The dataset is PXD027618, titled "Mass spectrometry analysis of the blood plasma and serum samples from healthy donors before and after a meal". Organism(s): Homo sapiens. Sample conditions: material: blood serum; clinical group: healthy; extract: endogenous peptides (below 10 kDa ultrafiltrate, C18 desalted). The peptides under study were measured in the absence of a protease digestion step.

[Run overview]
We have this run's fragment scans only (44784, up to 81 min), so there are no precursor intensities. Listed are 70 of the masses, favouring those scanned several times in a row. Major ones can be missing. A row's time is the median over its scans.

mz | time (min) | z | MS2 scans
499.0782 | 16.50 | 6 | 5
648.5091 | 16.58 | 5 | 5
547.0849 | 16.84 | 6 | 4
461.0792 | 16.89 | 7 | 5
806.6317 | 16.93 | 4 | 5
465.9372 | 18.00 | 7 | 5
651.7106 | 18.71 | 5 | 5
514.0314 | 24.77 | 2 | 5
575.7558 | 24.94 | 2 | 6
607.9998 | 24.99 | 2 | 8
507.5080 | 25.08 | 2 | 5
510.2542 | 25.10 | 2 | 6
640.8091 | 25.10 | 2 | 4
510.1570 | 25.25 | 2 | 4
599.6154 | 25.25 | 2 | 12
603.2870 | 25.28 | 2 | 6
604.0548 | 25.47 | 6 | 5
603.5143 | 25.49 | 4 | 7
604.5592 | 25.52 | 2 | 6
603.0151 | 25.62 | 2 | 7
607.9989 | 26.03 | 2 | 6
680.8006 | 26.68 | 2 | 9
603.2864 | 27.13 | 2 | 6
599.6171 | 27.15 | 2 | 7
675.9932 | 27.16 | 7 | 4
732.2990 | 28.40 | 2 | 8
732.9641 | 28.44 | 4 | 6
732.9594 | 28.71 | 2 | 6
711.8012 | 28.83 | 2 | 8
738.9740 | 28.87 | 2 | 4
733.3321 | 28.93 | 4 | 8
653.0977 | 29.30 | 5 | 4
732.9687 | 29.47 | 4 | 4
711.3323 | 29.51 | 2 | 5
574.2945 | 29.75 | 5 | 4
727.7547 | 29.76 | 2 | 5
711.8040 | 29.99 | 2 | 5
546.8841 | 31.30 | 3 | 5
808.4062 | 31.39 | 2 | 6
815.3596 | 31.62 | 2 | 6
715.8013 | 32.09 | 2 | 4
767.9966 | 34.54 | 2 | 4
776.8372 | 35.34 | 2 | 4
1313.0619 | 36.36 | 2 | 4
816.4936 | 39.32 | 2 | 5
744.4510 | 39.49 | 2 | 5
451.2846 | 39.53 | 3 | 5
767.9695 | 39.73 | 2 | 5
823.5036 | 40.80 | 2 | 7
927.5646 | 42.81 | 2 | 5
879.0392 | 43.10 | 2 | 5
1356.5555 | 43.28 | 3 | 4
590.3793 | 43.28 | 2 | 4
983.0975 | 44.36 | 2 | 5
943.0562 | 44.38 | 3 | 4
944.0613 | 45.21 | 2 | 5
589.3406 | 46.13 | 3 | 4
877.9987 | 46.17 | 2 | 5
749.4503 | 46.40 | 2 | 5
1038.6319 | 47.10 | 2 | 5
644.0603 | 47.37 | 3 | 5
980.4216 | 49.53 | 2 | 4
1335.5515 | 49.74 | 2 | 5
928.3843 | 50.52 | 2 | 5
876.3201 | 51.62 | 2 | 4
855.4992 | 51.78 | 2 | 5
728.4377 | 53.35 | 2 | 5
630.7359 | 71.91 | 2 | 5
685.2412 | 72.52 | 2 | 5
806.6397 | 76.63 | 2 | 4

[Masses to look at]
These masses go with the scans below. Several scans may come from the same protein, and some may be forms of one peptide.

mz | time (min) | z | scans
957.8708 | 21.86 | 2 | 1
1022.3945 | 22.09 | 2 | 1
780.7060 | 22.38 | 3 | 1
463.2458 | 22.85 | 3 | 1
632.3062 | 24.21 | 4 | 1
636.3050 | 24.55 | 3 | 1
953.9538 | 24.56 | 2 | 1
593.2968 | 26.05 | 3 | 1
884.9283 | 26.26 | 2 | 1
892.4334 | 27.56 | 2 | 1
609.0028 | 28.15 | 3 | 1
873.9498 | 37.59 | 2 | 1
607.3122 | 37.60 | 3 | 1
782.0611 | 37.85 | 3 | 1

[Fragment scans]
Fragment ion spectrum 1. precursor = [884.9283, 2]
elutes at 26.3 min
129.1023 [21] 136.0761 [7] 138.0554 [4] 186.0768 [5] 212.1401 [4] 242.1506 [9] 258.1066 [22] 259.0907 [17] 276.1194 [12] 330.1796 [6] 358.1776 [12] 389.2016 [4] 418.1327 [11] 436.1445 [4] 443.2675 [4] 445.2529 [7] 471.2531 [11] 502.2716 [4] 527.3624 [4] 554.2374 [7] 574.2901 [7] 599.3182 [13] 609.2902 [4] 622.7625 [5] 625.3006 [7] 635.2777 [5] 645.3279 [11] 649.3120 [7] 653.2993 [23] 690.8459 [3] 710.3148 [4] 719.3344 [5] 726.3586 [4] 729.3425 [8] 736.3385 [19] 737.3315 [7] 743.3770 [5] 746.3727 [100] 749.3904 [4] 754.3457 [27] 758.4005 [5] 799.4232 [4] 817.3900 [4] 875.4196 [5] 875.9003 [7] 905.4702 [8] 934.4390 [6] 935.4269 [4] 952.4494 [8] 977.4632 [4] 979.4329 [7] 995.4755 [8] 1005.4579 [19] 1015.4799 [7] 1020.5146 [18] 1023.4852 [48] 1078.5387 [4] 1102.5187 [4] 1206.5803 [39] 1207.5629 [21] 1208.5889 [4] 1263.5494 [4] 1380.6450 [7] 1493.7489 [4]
Peaks accounted for: [(136.0761, "imm(Y)"), (242.1506, "int LQ"), (258.1066, "y2-H2O"), (259.0907, "y2-NH3"), (276.1194, "y2"), (358.1776, "int PPY"), (389.2016, "y3"), (554.2374, "b6"), (599.3182, "int PPYLQ"), (609.2902, "b13++"), (625.3006, "a7"), (635.2777, "b7-H2O"), (649.3120, "y5"), (653.2993, "b7"), (729.3425, "y6-NH3"), (736.3385, "b8-H2O"), (737.3315, "b8-NH3"), (746.3727, "y6"), (754.3457, "b8"), (934.4390, "b10-H2O"), (935.4269, "b10-NH3"), (952.4494, "b10"), (1005.4579, "b11-H2O"), (1023.4852, "b11"), (1102.5187, "b12-H2O"), (1380.6450, "b14"), (1493.7489, "b15")]
Potential peptides:
1. ASHSGNVTPTAPPYLQE - high
Source protein: Type 2 phosphatidylinositol 4,5-bisphosphate 4-phosphatase (PIP4P2, Q8N4L2)

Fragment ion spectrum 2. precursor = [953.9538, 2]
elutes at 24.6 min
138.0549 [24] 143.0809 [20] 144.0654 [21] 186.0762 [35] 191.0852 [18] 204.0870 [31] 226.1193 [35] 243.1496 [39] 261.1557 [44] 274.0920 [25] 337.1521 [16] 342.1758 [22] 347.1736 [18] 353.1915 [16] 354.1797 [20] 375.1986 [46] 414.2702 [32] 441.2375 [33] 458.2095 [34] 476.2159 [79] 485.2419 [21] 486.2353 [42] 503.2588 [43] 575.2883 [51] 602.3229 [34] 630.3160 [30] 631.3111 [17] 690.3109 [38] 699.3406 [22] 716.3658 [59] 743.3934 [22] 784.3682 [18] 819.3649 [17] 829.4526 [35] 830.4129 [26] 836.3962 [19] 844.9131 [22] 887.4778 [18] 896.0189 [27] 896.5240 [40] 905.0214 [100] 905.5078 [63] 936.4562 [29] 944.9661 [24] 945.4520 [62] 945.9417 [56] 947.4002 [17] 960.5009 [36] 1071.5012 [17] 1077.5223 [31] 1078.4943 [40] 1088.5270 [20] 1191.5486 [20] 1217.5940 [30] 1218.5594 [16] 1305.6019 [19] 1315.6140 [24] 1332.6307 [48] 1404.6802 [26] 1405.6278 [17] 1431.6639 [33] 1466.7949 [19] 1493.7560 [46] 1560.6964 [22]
Peaks accounted for: [(191.0852, "a2"), (261.1557, "y2"), (342.1758, "int NVQ"), (347.1736, "b3"), (375.1986, "y3"), (458.2095, "b4-H2O"), (476.2159, "b4"), (486.2353, "y4-NH3"), (503.2588, "y4"), (575.2883, "b5"), (602.3229, "y5"), (690.3109, "b6"), (699.3406, "y6-NH3"), (716.3658, "y6"), (819.3649, "b7"), (829.4526, "y7"), (836.3962, "y14-NH3++"), (844.9131, "y14++"), (944.9661, "prec-H2O++"), (945.4520, "prec-NH3++"), (947.4002, "b8"), (960.5009, "y8"), (1191.5486, "b10"), (1217.5940, "y10"), (1305.6019, "b11"), (1315.6140, "y11-NH3"), (1332.6307, "y11"), (1431.6639, "y12")]
Potential peptides:
1. SMKEVDEQMLNVQNKN - high
Source protein: Tubulin beta chain (TUBB, P07437) (or a close relative)

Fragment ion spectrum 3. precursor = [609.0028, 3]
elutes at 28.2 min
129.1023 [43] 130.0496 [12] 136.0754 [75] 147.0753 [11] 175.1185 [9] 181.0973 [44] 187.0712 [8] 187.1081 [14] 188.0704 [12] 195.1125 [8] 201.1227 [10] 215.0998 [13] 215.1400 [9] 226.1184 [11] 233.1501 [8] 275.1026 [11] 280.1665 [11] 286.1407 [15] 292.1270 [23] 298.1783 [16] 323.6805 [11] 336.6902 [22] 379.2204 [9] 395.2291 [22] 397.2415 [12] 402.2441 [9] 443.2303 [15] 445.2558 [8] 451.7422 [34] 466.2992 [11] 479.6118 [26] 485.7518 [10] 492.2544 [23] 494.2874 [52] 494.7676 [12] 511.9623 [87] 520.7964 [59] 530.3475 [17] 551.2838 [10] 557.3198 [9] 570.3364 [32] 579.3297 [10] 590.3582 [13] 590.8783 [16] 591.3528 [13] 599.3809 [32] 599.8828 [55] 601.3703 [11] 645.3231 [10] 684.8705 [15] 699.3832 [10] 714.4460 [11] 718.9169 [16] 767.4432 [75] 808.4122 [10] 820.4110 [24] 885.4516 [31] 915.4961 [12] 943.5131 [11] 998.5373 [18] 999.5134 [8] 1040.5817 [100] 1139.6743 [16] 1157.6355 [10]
Peaks accounted for: [(136.0754, "imm(Y)"), (175.1185, "y1"), (275.1026, "b2-NH3"), (280.1665, "int PTV-H2O"), (286.1407, "int GDL"), (292.1270, "b2"), (298.1783, "int PTV"), (395.2291, "int PPTV"), (397.2415, "int PTVV"), (402.2441, "y3"), (479.6118, "y14+++"), (511.9623, "y15+++"), (520.7964, "y10++"), (530.3475, "y4"), (570.3364, "y11++"), (591.3528, "int PPTVVP"), (601.3703, "y5"), (718.9169, "y14++"), (767.4432, "y15++"), (943.5131, "y9"), (1040.5817, "y10"), (1139.6743, "y11")]
Potential peptides:
1. YQPPTVVPGGDLAKVQR - high
Source protein: Tubulin alpha-1C chain (TUBA1C, Q9BQE3) (or a close relative)

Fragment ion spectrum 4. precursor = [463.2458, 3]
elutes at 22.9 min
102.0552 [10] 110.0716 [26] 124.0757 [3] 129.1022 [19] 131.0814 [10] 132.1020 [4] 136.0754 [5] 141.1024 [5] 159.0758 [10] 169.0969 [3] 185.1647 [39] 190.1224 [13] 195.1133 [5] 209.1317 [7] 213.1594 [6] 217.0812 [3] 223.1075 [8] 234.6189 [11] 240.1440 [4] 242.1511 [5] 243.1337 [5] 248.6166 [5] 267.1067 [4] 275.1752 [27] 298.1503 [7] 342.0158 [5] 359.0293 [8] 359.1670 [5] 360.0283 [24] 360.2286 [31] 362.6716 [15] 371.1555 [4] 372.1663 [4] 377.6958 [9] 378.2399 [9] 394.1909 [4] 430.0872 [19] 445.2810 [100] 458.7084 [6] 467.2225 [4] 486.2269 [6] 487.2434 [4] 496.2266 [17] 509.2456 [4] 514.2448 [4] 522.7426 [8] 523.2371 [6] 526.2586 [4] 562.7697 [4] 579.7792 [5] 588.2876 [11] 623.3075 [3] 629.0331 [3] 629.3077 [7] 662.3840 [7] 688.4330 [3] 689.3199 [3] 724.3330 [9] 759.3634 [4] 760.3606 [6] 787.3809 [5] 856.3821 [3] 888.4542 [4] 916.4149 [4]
Peaks accounted for: [(102.0552, "imm(E)"), (110.0716, "imm(H)"), (132.1020, "y1"), (136.0754, "imm(Y)"), (185.1647, "a2"), (213.1594, "b2"), (242.1511, "y2-H2O"), (243.1337, "y2-NH3"), (372.1663, "y6-NH3++"), (509.2456, "y8++"), (526.2586, "y4"), (579.7792, "y10-NH3++"), (588.2876, "y10++"), (689.3199, "y5"), (760.3606, "y6"), (888.4542, "y7")]
Potential peptides:
1. VISAEKAYHEQL - high
Source protein: Tubulin alpha-1C chain (TUBA1C, Q9BQE3) (or a close relative)

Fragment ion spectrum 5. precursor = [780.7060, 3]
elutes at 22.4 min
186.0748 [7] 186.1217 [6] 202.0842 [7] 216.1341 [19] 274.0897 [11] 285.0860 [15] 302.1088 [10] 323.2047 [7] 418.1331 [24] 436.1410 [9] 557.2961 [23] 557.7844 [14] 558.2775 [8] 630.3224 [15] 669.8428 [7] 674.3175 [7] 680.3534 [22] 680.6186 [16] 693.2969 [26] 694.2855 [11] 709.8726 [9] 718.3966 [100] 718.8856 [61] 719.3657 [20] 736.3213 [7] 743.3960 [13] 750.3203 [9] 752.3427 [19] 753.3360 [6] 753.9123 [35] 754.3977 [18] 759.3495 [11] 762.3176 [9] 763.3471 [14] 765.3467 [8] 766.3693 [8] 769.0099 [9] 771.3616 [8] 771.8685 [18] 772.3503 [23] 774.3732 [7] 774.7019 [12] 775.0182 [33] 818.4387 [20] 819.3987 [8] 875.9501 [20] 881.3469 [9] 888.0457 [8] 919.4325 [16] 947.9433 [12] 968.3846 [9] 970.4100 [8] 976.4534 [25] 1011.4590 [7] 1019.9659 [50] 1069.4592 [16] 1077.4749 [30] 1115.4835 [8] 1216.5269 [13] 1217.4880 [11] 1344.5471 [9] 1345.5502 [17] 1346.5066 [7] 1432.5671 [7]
Peaks accounted for: [(202.0842, "int SGG"), (557.2961, "y10++"), (718.3966, "y13++"), (753.9123, "y14++"), (774.7019, "prec-H2O+++"), (818.4387, "y15++"), (875.9501, "y16++")]
Potential peptides:
1. WDSGGSDEAPPKPSRPGYPSPR - fairly high
Source protein: Focal adhesion kinase 1 (PTK2, Q05397)

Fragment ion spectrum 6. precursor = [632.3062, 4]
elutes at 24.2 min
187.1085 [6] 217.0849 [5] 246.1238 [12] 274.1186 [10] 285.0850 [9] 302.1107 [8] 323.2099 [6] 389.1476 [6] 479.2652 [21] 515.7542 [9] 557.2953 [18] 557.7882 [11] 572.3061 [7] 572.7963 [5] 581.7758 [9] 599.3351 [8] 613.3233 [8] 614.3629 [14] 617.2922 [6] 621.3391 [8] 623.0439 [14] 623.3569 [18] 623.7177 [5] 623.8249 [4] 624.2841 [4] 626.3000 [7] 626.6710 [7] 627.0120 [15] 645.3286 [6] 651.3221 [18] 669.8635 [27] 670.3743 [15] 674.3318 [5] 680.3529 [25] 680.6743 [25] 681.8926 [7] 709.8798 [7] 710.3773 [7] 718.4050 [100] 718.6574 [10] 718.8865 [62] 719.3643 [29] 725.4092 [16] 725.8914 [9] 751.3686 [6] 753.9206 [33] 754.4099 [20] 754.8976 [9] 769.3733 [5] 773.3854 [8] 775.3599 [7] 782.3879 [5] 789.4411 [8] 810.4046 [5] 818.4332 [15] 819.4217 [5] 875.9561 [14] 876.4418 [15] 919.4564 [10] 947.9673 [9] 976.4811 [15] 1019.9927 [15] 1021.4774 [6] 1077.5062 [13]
Relative to scan 5, this peptide measures about 186.10 Da heavier. Recurring here: scan 5's y10++, y13++, y14++, y15++ and y16++.
Peaks accounted for: [(187.1085, "b2"), (246.1238, "int SW-CO"), (274.1186, "int SW"), (302.1107, "int WD"), (479.2652, "y13+++"), (557.2953, "y10++"), (613.3233, "y17+++"), (621.3391, "y11++"), (651.3221, "y19+++"), (669.8635, "y12++"), (709.8798, "y13-NH3++"), (710.3773, "y13-NH3++ M+1"), (718.4050, "y13++"), (753.9206, "y14++"), (773.3854, "y7"), (818.4332, "y15++"), (875.9561, "y16++"), (919.4564, "y17++"), (947.9673, "y18++"), (976.4811, "y19++"), (1019.9927, "y20++"), (1077.5062, "y21++")]
Potential peptides:
1. VSWDSGGSDEAPPKPSRPGYPSPR - high
Source protein: Focal adhesion kinase 1 (PTK2, Q05397)

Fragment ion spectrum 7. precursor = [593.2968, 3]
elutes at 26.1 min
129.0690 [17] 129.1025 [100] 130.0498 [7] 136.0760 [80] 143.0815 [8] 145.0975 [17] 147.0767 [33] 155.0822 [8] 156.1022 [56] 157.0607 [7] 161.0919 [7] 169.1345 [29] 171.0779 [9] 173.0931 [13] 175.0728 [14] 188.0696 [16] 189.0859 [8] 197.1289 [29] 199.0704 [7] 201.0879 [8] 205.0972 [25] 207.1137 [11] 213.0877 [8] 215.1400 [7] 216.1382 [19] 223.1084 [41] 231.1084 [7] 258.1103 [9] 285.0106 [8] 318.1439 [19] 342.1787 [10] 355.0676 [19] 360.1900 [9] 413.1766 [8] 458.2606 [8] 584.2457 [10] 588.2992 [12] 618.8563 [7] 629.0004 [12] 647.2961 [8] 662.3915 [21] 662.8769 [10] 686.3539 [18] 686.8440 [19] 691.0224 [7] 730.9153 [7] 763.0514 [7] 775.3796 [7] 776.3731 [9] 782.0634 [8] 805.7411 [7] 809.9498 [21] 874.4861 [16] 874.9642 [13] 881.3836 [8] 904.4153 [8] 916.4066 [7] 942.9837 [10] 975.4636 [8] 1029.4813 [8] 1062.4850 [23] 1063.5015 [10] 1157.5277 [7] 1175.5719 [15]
Peaks accounted for: [(130.0498, "y1-NH3"), (136.0760, "imm(Y)"), (145.0975, "a2"), (147.0767, "y1"), (155.0822, "b2-H2O"), (173.0931, "b2"), (258.1103, "y2-H2O"), (318.1439, "b3-H2O"), (413.1766, "y3"), (588.2992, "y10++"), (686.3539, "y12++"), (775.3796, "y6"), (904.4153, "y7"), (975.4636, "y8"), (1062.4850, "y9"), (1175.5719, "y10")]
Potential peptides:
1. ATYAPVISAEKAYHEQ - high
Source protein: Tubulin alpha-1C chain (TUBA1C, Q9BQE3) (or a close relative)

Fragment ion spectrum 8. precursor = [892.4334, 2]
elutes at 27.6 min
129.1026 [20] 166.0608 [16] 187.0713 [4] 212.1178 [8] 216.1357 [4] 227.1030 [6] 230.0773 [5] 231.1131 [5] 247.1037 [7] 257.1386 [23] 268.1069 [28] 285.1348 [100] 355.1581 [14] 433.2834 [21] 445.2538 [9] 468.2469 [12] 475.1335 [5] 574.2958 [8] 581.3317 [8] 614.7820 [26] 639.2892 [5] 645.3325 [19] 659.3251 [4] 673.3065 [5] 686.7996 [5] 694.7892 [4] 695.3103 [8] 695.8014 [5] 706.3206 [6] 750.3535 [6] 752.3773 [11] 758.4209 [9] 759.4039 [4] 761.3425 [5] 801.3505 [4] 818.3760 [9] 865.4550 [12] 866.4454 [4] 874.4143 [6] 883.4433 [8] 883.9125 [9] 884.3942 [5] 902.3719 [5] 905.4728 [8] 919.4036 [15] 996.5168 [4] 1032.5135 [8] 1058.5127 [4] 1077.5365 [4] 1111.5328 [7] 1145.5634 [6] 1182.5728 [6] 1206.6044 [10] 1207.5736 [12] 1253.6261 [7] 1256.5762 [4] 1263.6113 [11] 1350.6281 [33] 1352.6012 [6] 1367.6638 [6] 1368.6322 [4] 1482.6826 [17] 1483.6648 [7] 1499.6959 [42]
Peaks accounted for: [(230.0773, "y2-NH3"), (247.1037, "y2"), (257.1386, "a2"), (285.1348, "b2"), (468.2469, "int PEQL"), (581.3317, "int PEQLI"), (639.2892, "b5"), (752.3773, "b6"), (761.3425, "y7"), (801.3505, "y8-NH3"), (818.3760, "y8"), (865.4550, "b7"), (883.4433, "prec-H2O++"), (883.9125, "prec-NH3++"), (902.3719, "y9-NH3"), (919.4036, "y9"), (1032.5135, "y10"), (1145.5634, "y11"), (1482.6826, "y14-NH3")]
Potential peptides:
1. FHPEQLITGKEDAANN - fairly high
Source protein: Tubulin alpha-1C chain (TUBA1C, Q9BQE3) (or a close relative)

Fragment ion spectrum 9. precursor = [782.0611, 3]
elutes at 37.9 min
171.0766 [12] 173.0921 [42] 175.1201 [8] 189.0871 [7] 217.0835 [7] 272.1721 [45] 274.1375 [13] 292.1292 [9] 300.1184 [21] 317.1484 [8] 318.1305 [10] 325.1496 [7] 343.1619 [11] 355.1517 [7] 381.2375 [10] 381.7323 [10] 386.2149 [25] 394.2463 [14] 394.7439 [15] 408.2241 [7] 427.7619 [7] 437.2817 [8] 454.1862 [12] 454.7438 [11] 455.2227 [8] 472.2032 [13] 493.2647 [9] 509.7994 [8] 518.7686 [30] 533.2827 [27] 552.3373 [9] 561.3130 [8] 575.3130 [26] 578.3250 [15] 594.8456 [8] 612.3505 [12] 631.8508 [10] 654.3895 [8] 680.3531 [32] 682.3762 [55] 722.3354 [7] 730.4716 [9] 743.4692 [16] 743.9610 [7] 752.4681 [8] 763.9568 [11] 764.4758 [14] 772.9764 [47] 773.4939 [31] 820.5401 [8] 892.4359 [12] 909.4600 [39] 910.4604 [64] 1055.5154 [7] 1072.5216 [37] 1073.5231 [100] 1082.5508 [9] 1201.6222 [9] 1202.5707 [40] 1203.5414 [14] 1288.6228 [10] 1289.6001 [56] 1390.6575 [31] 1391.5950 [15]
Peaks accounted for: [(454.1862, "y8-NH3++"), (454.7438, "b7++"), (518.7686, "b8++"), (575.3130, "b9++"), (631.8508, "b10++"), (682.3762, "b5"), (1073.5231, "b19-NH3++")]
Potential peptides:
1. RQLFHPEQLITGKEDAANNY - medium
2. RQIFHPEQLITGKEDAANNY - very low
The sequence fits with Ile and with Leu.
Source protein: Tubulin alpha-1C chain (TUBA1C, Q9BQE3) (or a close relative)

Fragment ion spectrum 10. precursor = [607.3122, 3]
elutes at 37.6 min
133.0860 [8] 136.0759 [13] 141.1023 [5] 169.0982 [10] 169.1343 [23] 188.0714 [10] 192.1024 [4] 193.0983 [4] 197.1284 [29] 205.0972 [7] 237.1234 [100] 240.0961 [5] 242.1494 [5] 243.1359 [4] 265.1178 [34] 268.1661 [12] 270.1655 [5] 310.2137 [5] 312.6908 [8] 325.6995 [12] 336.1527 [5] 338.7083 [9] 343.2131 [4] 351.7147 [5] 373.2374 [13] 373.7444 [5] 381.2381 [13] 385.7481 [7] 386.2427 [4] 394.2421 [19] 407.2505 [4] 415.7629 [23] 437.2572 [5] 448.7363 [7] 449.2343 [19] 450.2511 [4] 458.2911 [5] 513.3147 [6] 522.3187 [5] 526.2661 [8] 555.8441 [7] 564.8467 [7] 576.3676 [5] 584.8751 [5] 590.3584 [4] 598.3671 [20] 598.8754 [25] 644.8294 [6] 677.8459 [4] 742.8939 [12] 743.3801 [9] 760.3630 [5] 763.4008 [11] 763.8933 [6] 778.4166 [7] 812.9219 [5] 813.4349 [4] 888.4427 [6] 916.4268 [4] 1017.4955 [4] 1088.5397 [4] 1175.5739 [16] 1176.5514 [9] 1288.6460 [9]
Compared with scan 4, the neutral mass is about 432.20 Da heavier. The peaks in common include that scan's y4, y6 and y7.
Peaks accounted for: [(136.0759, "imm(Y)"), (237.1234, "a2"), (242.1494, "y2-H2O"), (243.1359, "y2-NH3"), (265.1178, "b2"), (268.1661, "int APV"), (310.2137, "int PVI"), (336.1527, "b3"), (526.2661, "y4"), (644.8294, "y11++"), (742.8939, "y13++"), (760.3630, "y6"), (778.4166, "y14++"), (888.4427, "y7"), (1017.4955, "y8"), (1088.5397, "y9"), (1175.5739, "y10"), (1288.6460, "y11")]
Potential peptides:
1. TYAPVISAEKAYHEQL - high
Source protein: Tubulin alpha-1C chain (TUBA1C, Q9BQE3) (or a close relative)

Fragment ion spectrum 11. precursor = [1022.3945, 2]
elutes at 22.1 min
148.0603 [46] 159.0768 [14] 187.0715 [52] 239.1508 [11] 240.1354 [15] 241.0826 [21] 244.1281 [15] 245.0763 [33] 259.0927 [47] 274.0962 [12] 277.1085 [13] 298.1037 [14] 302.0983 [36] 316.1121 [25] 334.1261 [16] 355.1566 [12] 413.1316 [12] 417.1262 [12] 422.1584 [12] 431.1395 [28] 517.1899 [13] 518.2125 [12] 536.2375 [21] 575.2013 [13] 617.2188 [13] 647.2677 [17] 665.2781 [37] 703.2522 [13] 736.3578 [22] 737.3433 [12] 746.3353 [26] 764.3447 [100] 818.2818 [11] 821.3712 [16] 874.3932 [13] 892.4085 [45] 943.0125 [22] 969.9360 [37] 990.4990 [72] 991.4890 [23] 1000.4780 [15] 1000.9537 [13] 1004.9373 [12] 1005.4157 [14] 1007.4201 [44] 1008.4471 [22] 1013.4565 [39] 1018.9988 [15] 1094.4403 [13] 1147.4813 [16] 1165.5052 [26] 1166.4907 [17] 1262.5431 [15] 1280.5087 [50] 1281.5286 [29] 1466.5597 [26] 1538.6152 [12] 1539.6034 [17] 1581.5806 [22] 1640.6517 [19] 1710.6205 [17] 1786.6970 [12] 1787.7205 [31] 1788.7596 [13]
Peaks accounted for: [(148.0603, "y1"), (244.1281, "b2"), (259.0927, "y2-H2O"), (277.1085, "y2"), (302.0983, "int DGE"), (316.1121, "y3-H2O"), (334.1261, "y3"), (417.1262, "int DGED"), (422.1584, "int YEE"), (431.1395, "int GEDE"), (536.2375, "b4"), (647.2677, "b5-H2O"), (665.2781, "b5"), (736.3578, "a6"), (746.3353, "b6-H2O"), (764.3447, "b6"), (821.3712, "b7"), (874.3932, "b8-H2O"), (892.4085, "b8"), (1007.4201, "b9"), (1147.4813, "b11-H2O"), (1165.5052, "b11"), (1280.5087, "b12")]
Potential peptides:
1. KDYEEVGADSADGEDEGEE - high
Source protein: Tubulin alpha-1C chain (TUBA1C, Q9BQE3)

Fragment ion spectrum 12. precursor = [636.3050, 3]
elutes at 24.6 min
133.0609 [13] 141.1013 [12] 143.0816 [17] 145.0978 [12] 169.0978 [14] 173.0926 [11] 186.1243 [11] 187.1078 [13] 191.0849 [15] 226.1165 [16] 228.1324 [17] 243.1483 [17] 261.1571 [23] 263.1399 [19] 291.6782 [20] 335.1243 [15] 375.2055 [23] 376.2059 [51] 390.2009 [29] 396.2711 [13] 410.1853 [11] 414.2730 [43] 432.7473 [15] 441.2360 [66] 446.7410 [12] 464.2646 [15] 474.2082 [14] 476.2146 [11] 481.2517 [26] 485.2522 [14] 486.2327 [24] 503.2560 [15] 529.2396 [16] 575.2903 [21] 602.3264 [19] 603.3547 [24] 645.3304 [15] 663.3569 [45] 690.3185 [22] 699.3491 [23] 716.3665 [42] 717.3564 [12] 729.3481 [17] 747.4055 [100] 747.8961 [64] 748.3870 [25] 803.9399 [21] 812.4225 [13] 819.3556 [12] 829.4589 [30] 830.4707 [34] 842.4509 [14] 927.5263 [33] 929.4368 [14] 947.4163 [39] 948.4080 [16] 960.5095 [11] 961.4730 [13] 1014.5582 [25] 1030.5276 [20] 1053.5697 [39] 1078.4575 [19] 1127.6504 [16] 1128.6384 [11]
Same neutral mass as scan 2, in a different charge state and at about the same time. Recurring here: that scan's b8, y2, y3, y4, y5, y6, y7 and y8.
Peaks accounted for: [(133.0609, "y1"), (191.0849, "a2"), (243.1483, "y2-H2O"), (261.1571, "y2"), (375.2055, "y3"), (410.1853, "b7++"), (474.2082, "b8++"), (476.2146, "b4"), (486.2327, "y4-NH3"), (503.2560, "y4"), (575.2903, "b5"), (602.3264, "y5"), (690.3185, "b6"), (699.3491, "y6-NH3"), (716.3665, "y6"), (812.4225, "y7-NH3"), (819.3556, "b7"), (829.4589, "y7"), (947.4163, "b8"), (960.5095, "y8"), (1078.4575, "b9")]
Potential peptides:
1. SMKEVDEQMLNVQNKN - high
Source protein: Tubulin beta chain (TUBB, P07437) (or a close relative)

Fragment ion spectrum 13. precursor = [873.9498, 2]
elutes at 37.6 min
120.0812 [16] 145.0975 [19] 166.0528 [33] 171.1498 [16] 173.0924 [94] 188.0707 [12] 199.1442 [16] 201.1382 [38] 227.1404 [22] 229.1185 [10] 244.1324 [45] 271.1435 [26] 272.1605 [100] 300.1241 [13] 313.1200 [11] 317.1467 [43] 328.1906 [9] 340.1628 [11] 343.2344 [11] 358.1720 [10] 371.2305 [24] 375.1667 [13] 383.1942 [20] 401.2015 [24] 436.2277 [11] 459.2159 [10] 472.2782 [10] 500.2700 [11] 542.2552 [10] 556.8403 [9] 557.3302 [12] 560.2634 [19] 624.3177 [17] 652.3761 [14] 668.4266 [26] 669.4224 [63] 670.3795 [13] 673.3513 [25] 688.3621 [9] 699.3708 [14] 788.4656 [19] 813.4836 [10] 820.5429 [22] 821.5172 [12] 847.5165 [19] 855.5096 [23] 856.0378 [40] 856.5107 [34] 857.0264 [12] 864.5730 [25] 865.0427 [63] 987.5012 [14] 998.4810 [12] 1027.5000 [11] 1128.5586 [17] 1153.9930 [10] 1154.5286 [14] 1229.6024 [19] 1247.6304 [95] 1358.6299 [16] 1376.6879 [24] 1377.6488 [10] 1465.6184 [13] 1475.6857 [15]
Peaks accounted for: [(145.0975, "a2"), (173.0924, "b2"), (272.1605, "b3"), (340.1628, "y3-H2O"), (343.2344, "a4"), (358.1720, "y3"), (371.2305, "b4"), (375.1667, "int PYN"), (459.2159, "y4"), (472.2782, "a5"), (500.2700, "b5"), (542.2552, "y5-H2O"), (560.2634, "y5"), (624.3177, "y11++"), (673.3513, "y6"), (688.3621, "int PYNSIL"), (987.5012, "y9"), (1229.6024, "y11-H2O"), (1247.6304, "y11"), (1376.6879, "y12")]
Potential peptides:
1. TAVVEPYNSILTTHTT - high
Source protein: Tubulin alpha-1C chain (TUBA1C, Q9BQE3) (or a close relative)

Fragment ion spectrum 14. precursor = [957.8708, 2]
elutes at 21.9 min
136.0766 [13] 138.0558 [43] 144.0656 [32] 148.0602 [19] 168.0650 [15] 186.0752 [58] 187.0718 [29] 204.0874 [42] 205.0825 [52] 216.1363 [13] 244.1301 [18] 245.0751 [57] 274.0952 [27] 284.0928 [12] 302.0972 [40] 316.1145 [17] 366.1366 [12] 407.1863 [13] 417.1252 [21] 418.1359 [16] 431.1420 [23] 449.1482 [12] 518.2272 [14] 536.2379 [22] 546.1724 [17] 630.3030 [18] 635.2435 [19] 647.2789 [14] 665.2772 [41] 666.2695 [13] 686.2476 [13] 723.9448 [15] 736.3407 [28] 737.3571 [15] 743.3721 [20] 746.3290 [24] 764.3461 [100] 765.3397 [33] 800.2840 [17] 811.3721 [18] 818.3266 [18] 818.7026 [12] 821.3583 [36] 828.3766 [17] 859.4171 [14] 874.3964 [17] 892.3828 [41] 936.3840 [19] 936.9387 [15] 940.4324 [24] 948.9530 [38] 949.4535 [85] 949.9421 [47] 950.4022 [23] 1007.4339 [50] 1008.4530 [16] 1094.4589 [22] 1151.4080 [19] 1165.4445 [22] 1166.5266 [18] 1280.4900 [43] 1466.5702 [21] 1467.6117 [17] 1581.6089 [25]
Relative to scan 11, the neutral mass is about 129.05 Da lighter. Shared peaks include that scan's b2, b4, b5, b6, b7, b9 and y1. Shifted by that mass: that scan's y3 to 205.0825 (y2 here).
Peaks accounted for: [(136.0766, "imm(Y)"), (148.0602, "y1"), (187.0718, "y2-H2O"), (205.0825, "y2"), (216.1363, "a2"), (244.1301, "b2"), (302.0972, "int DGE"), (316.1145, "y3-H2O"), (407.1863, "b3"), (417.1252, "int DGED"), (431.1420, "y4-H2O"), (449.1482, "y4"), (518.2272, "b4-H2O"), (536.2379, "b4"), (647.2789, "b5-H2O"), (665.2772, "b5"), (746.3290, "b6-H2O"), (764.3461, "b6"), (821.3583, "b7"), (874.3964, "b8-H2O"), (1007.4339, "b9"), (1094.4589, "b10"), (1151.4080, "y12"), (1466.5702, "b14"), (1581.6089, "b15")]
Potential peptides:
1. KDYEEVGADSADGEDEGE - high
Source protein: Tubulin alpha-1C chain (TUBA1C, Q9BQE3)

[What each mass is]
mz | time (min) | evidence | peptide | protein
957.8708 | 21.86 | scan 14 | KDYEEVGADSADGEDEGE | TUBA1C
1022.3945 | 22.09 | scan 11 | KDYEEVGADSADGEDEGEE | TUBA1C
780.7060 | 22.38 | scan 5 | WDSGGSDEAPPKPSRPGYPSPR | PTK2
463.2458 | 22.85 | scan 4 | VISAEKAYHEQL | TUBA1C (or a close relative)
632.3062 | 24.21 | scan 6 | VSWDSGGSDEAPPKPSRPGYPSPR | PTK2
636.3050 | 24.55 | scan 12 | SMKEVDEQMLNVQNKN | TUBB (or a close relative)
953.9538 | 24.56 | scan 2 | SMKEVDEQMLNVQNKN | TUBB (or a close relative)
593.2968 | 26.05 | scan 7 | ATYAPVISAEKAYHEQ | TUBA1C (or a close relative)
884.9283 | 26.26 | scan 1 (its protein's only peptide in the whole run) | ASHSGNVTPTAPPYLQE | PIP4P2 (rests on one peptide)
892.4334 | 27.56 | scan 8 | FHPEQLITGKEDAANN | TUBA1C (or a close relative)
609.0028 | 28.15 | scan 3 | YQPPTVVPGGDLAKVQR | TUBA1C (or a close relative)
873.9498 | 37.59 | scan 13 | TAVVEPYNSILTTHTT | TUBA1C (or a close relative)
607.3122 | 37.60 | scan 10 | TYAPVISAEKAYHEQL | TUBA1C (or a close relative)
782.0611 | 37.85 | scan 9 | RQLFHPEQLITGKEDAANNY (I or L uncertain) | TUBA1C (or a close relative)

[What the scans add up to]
- Scans 3, 4, 7, 8, 9, 10, 11, 13 and 14: 9 peptides of Tubulin alpha-1C chain (TUBA1C, Q9BQE3). These scans cover residues 84-103, 179-194, 270-286, 357-373 and 430-448 of its 449 residues. 7 of the peptides could also come from a close relative.
- Scans 5 and 6: 2 peptides of Focal adhesion kinase 1 (PTK2, Q05397). These scans cover residues 701-724 of its 1052 residues.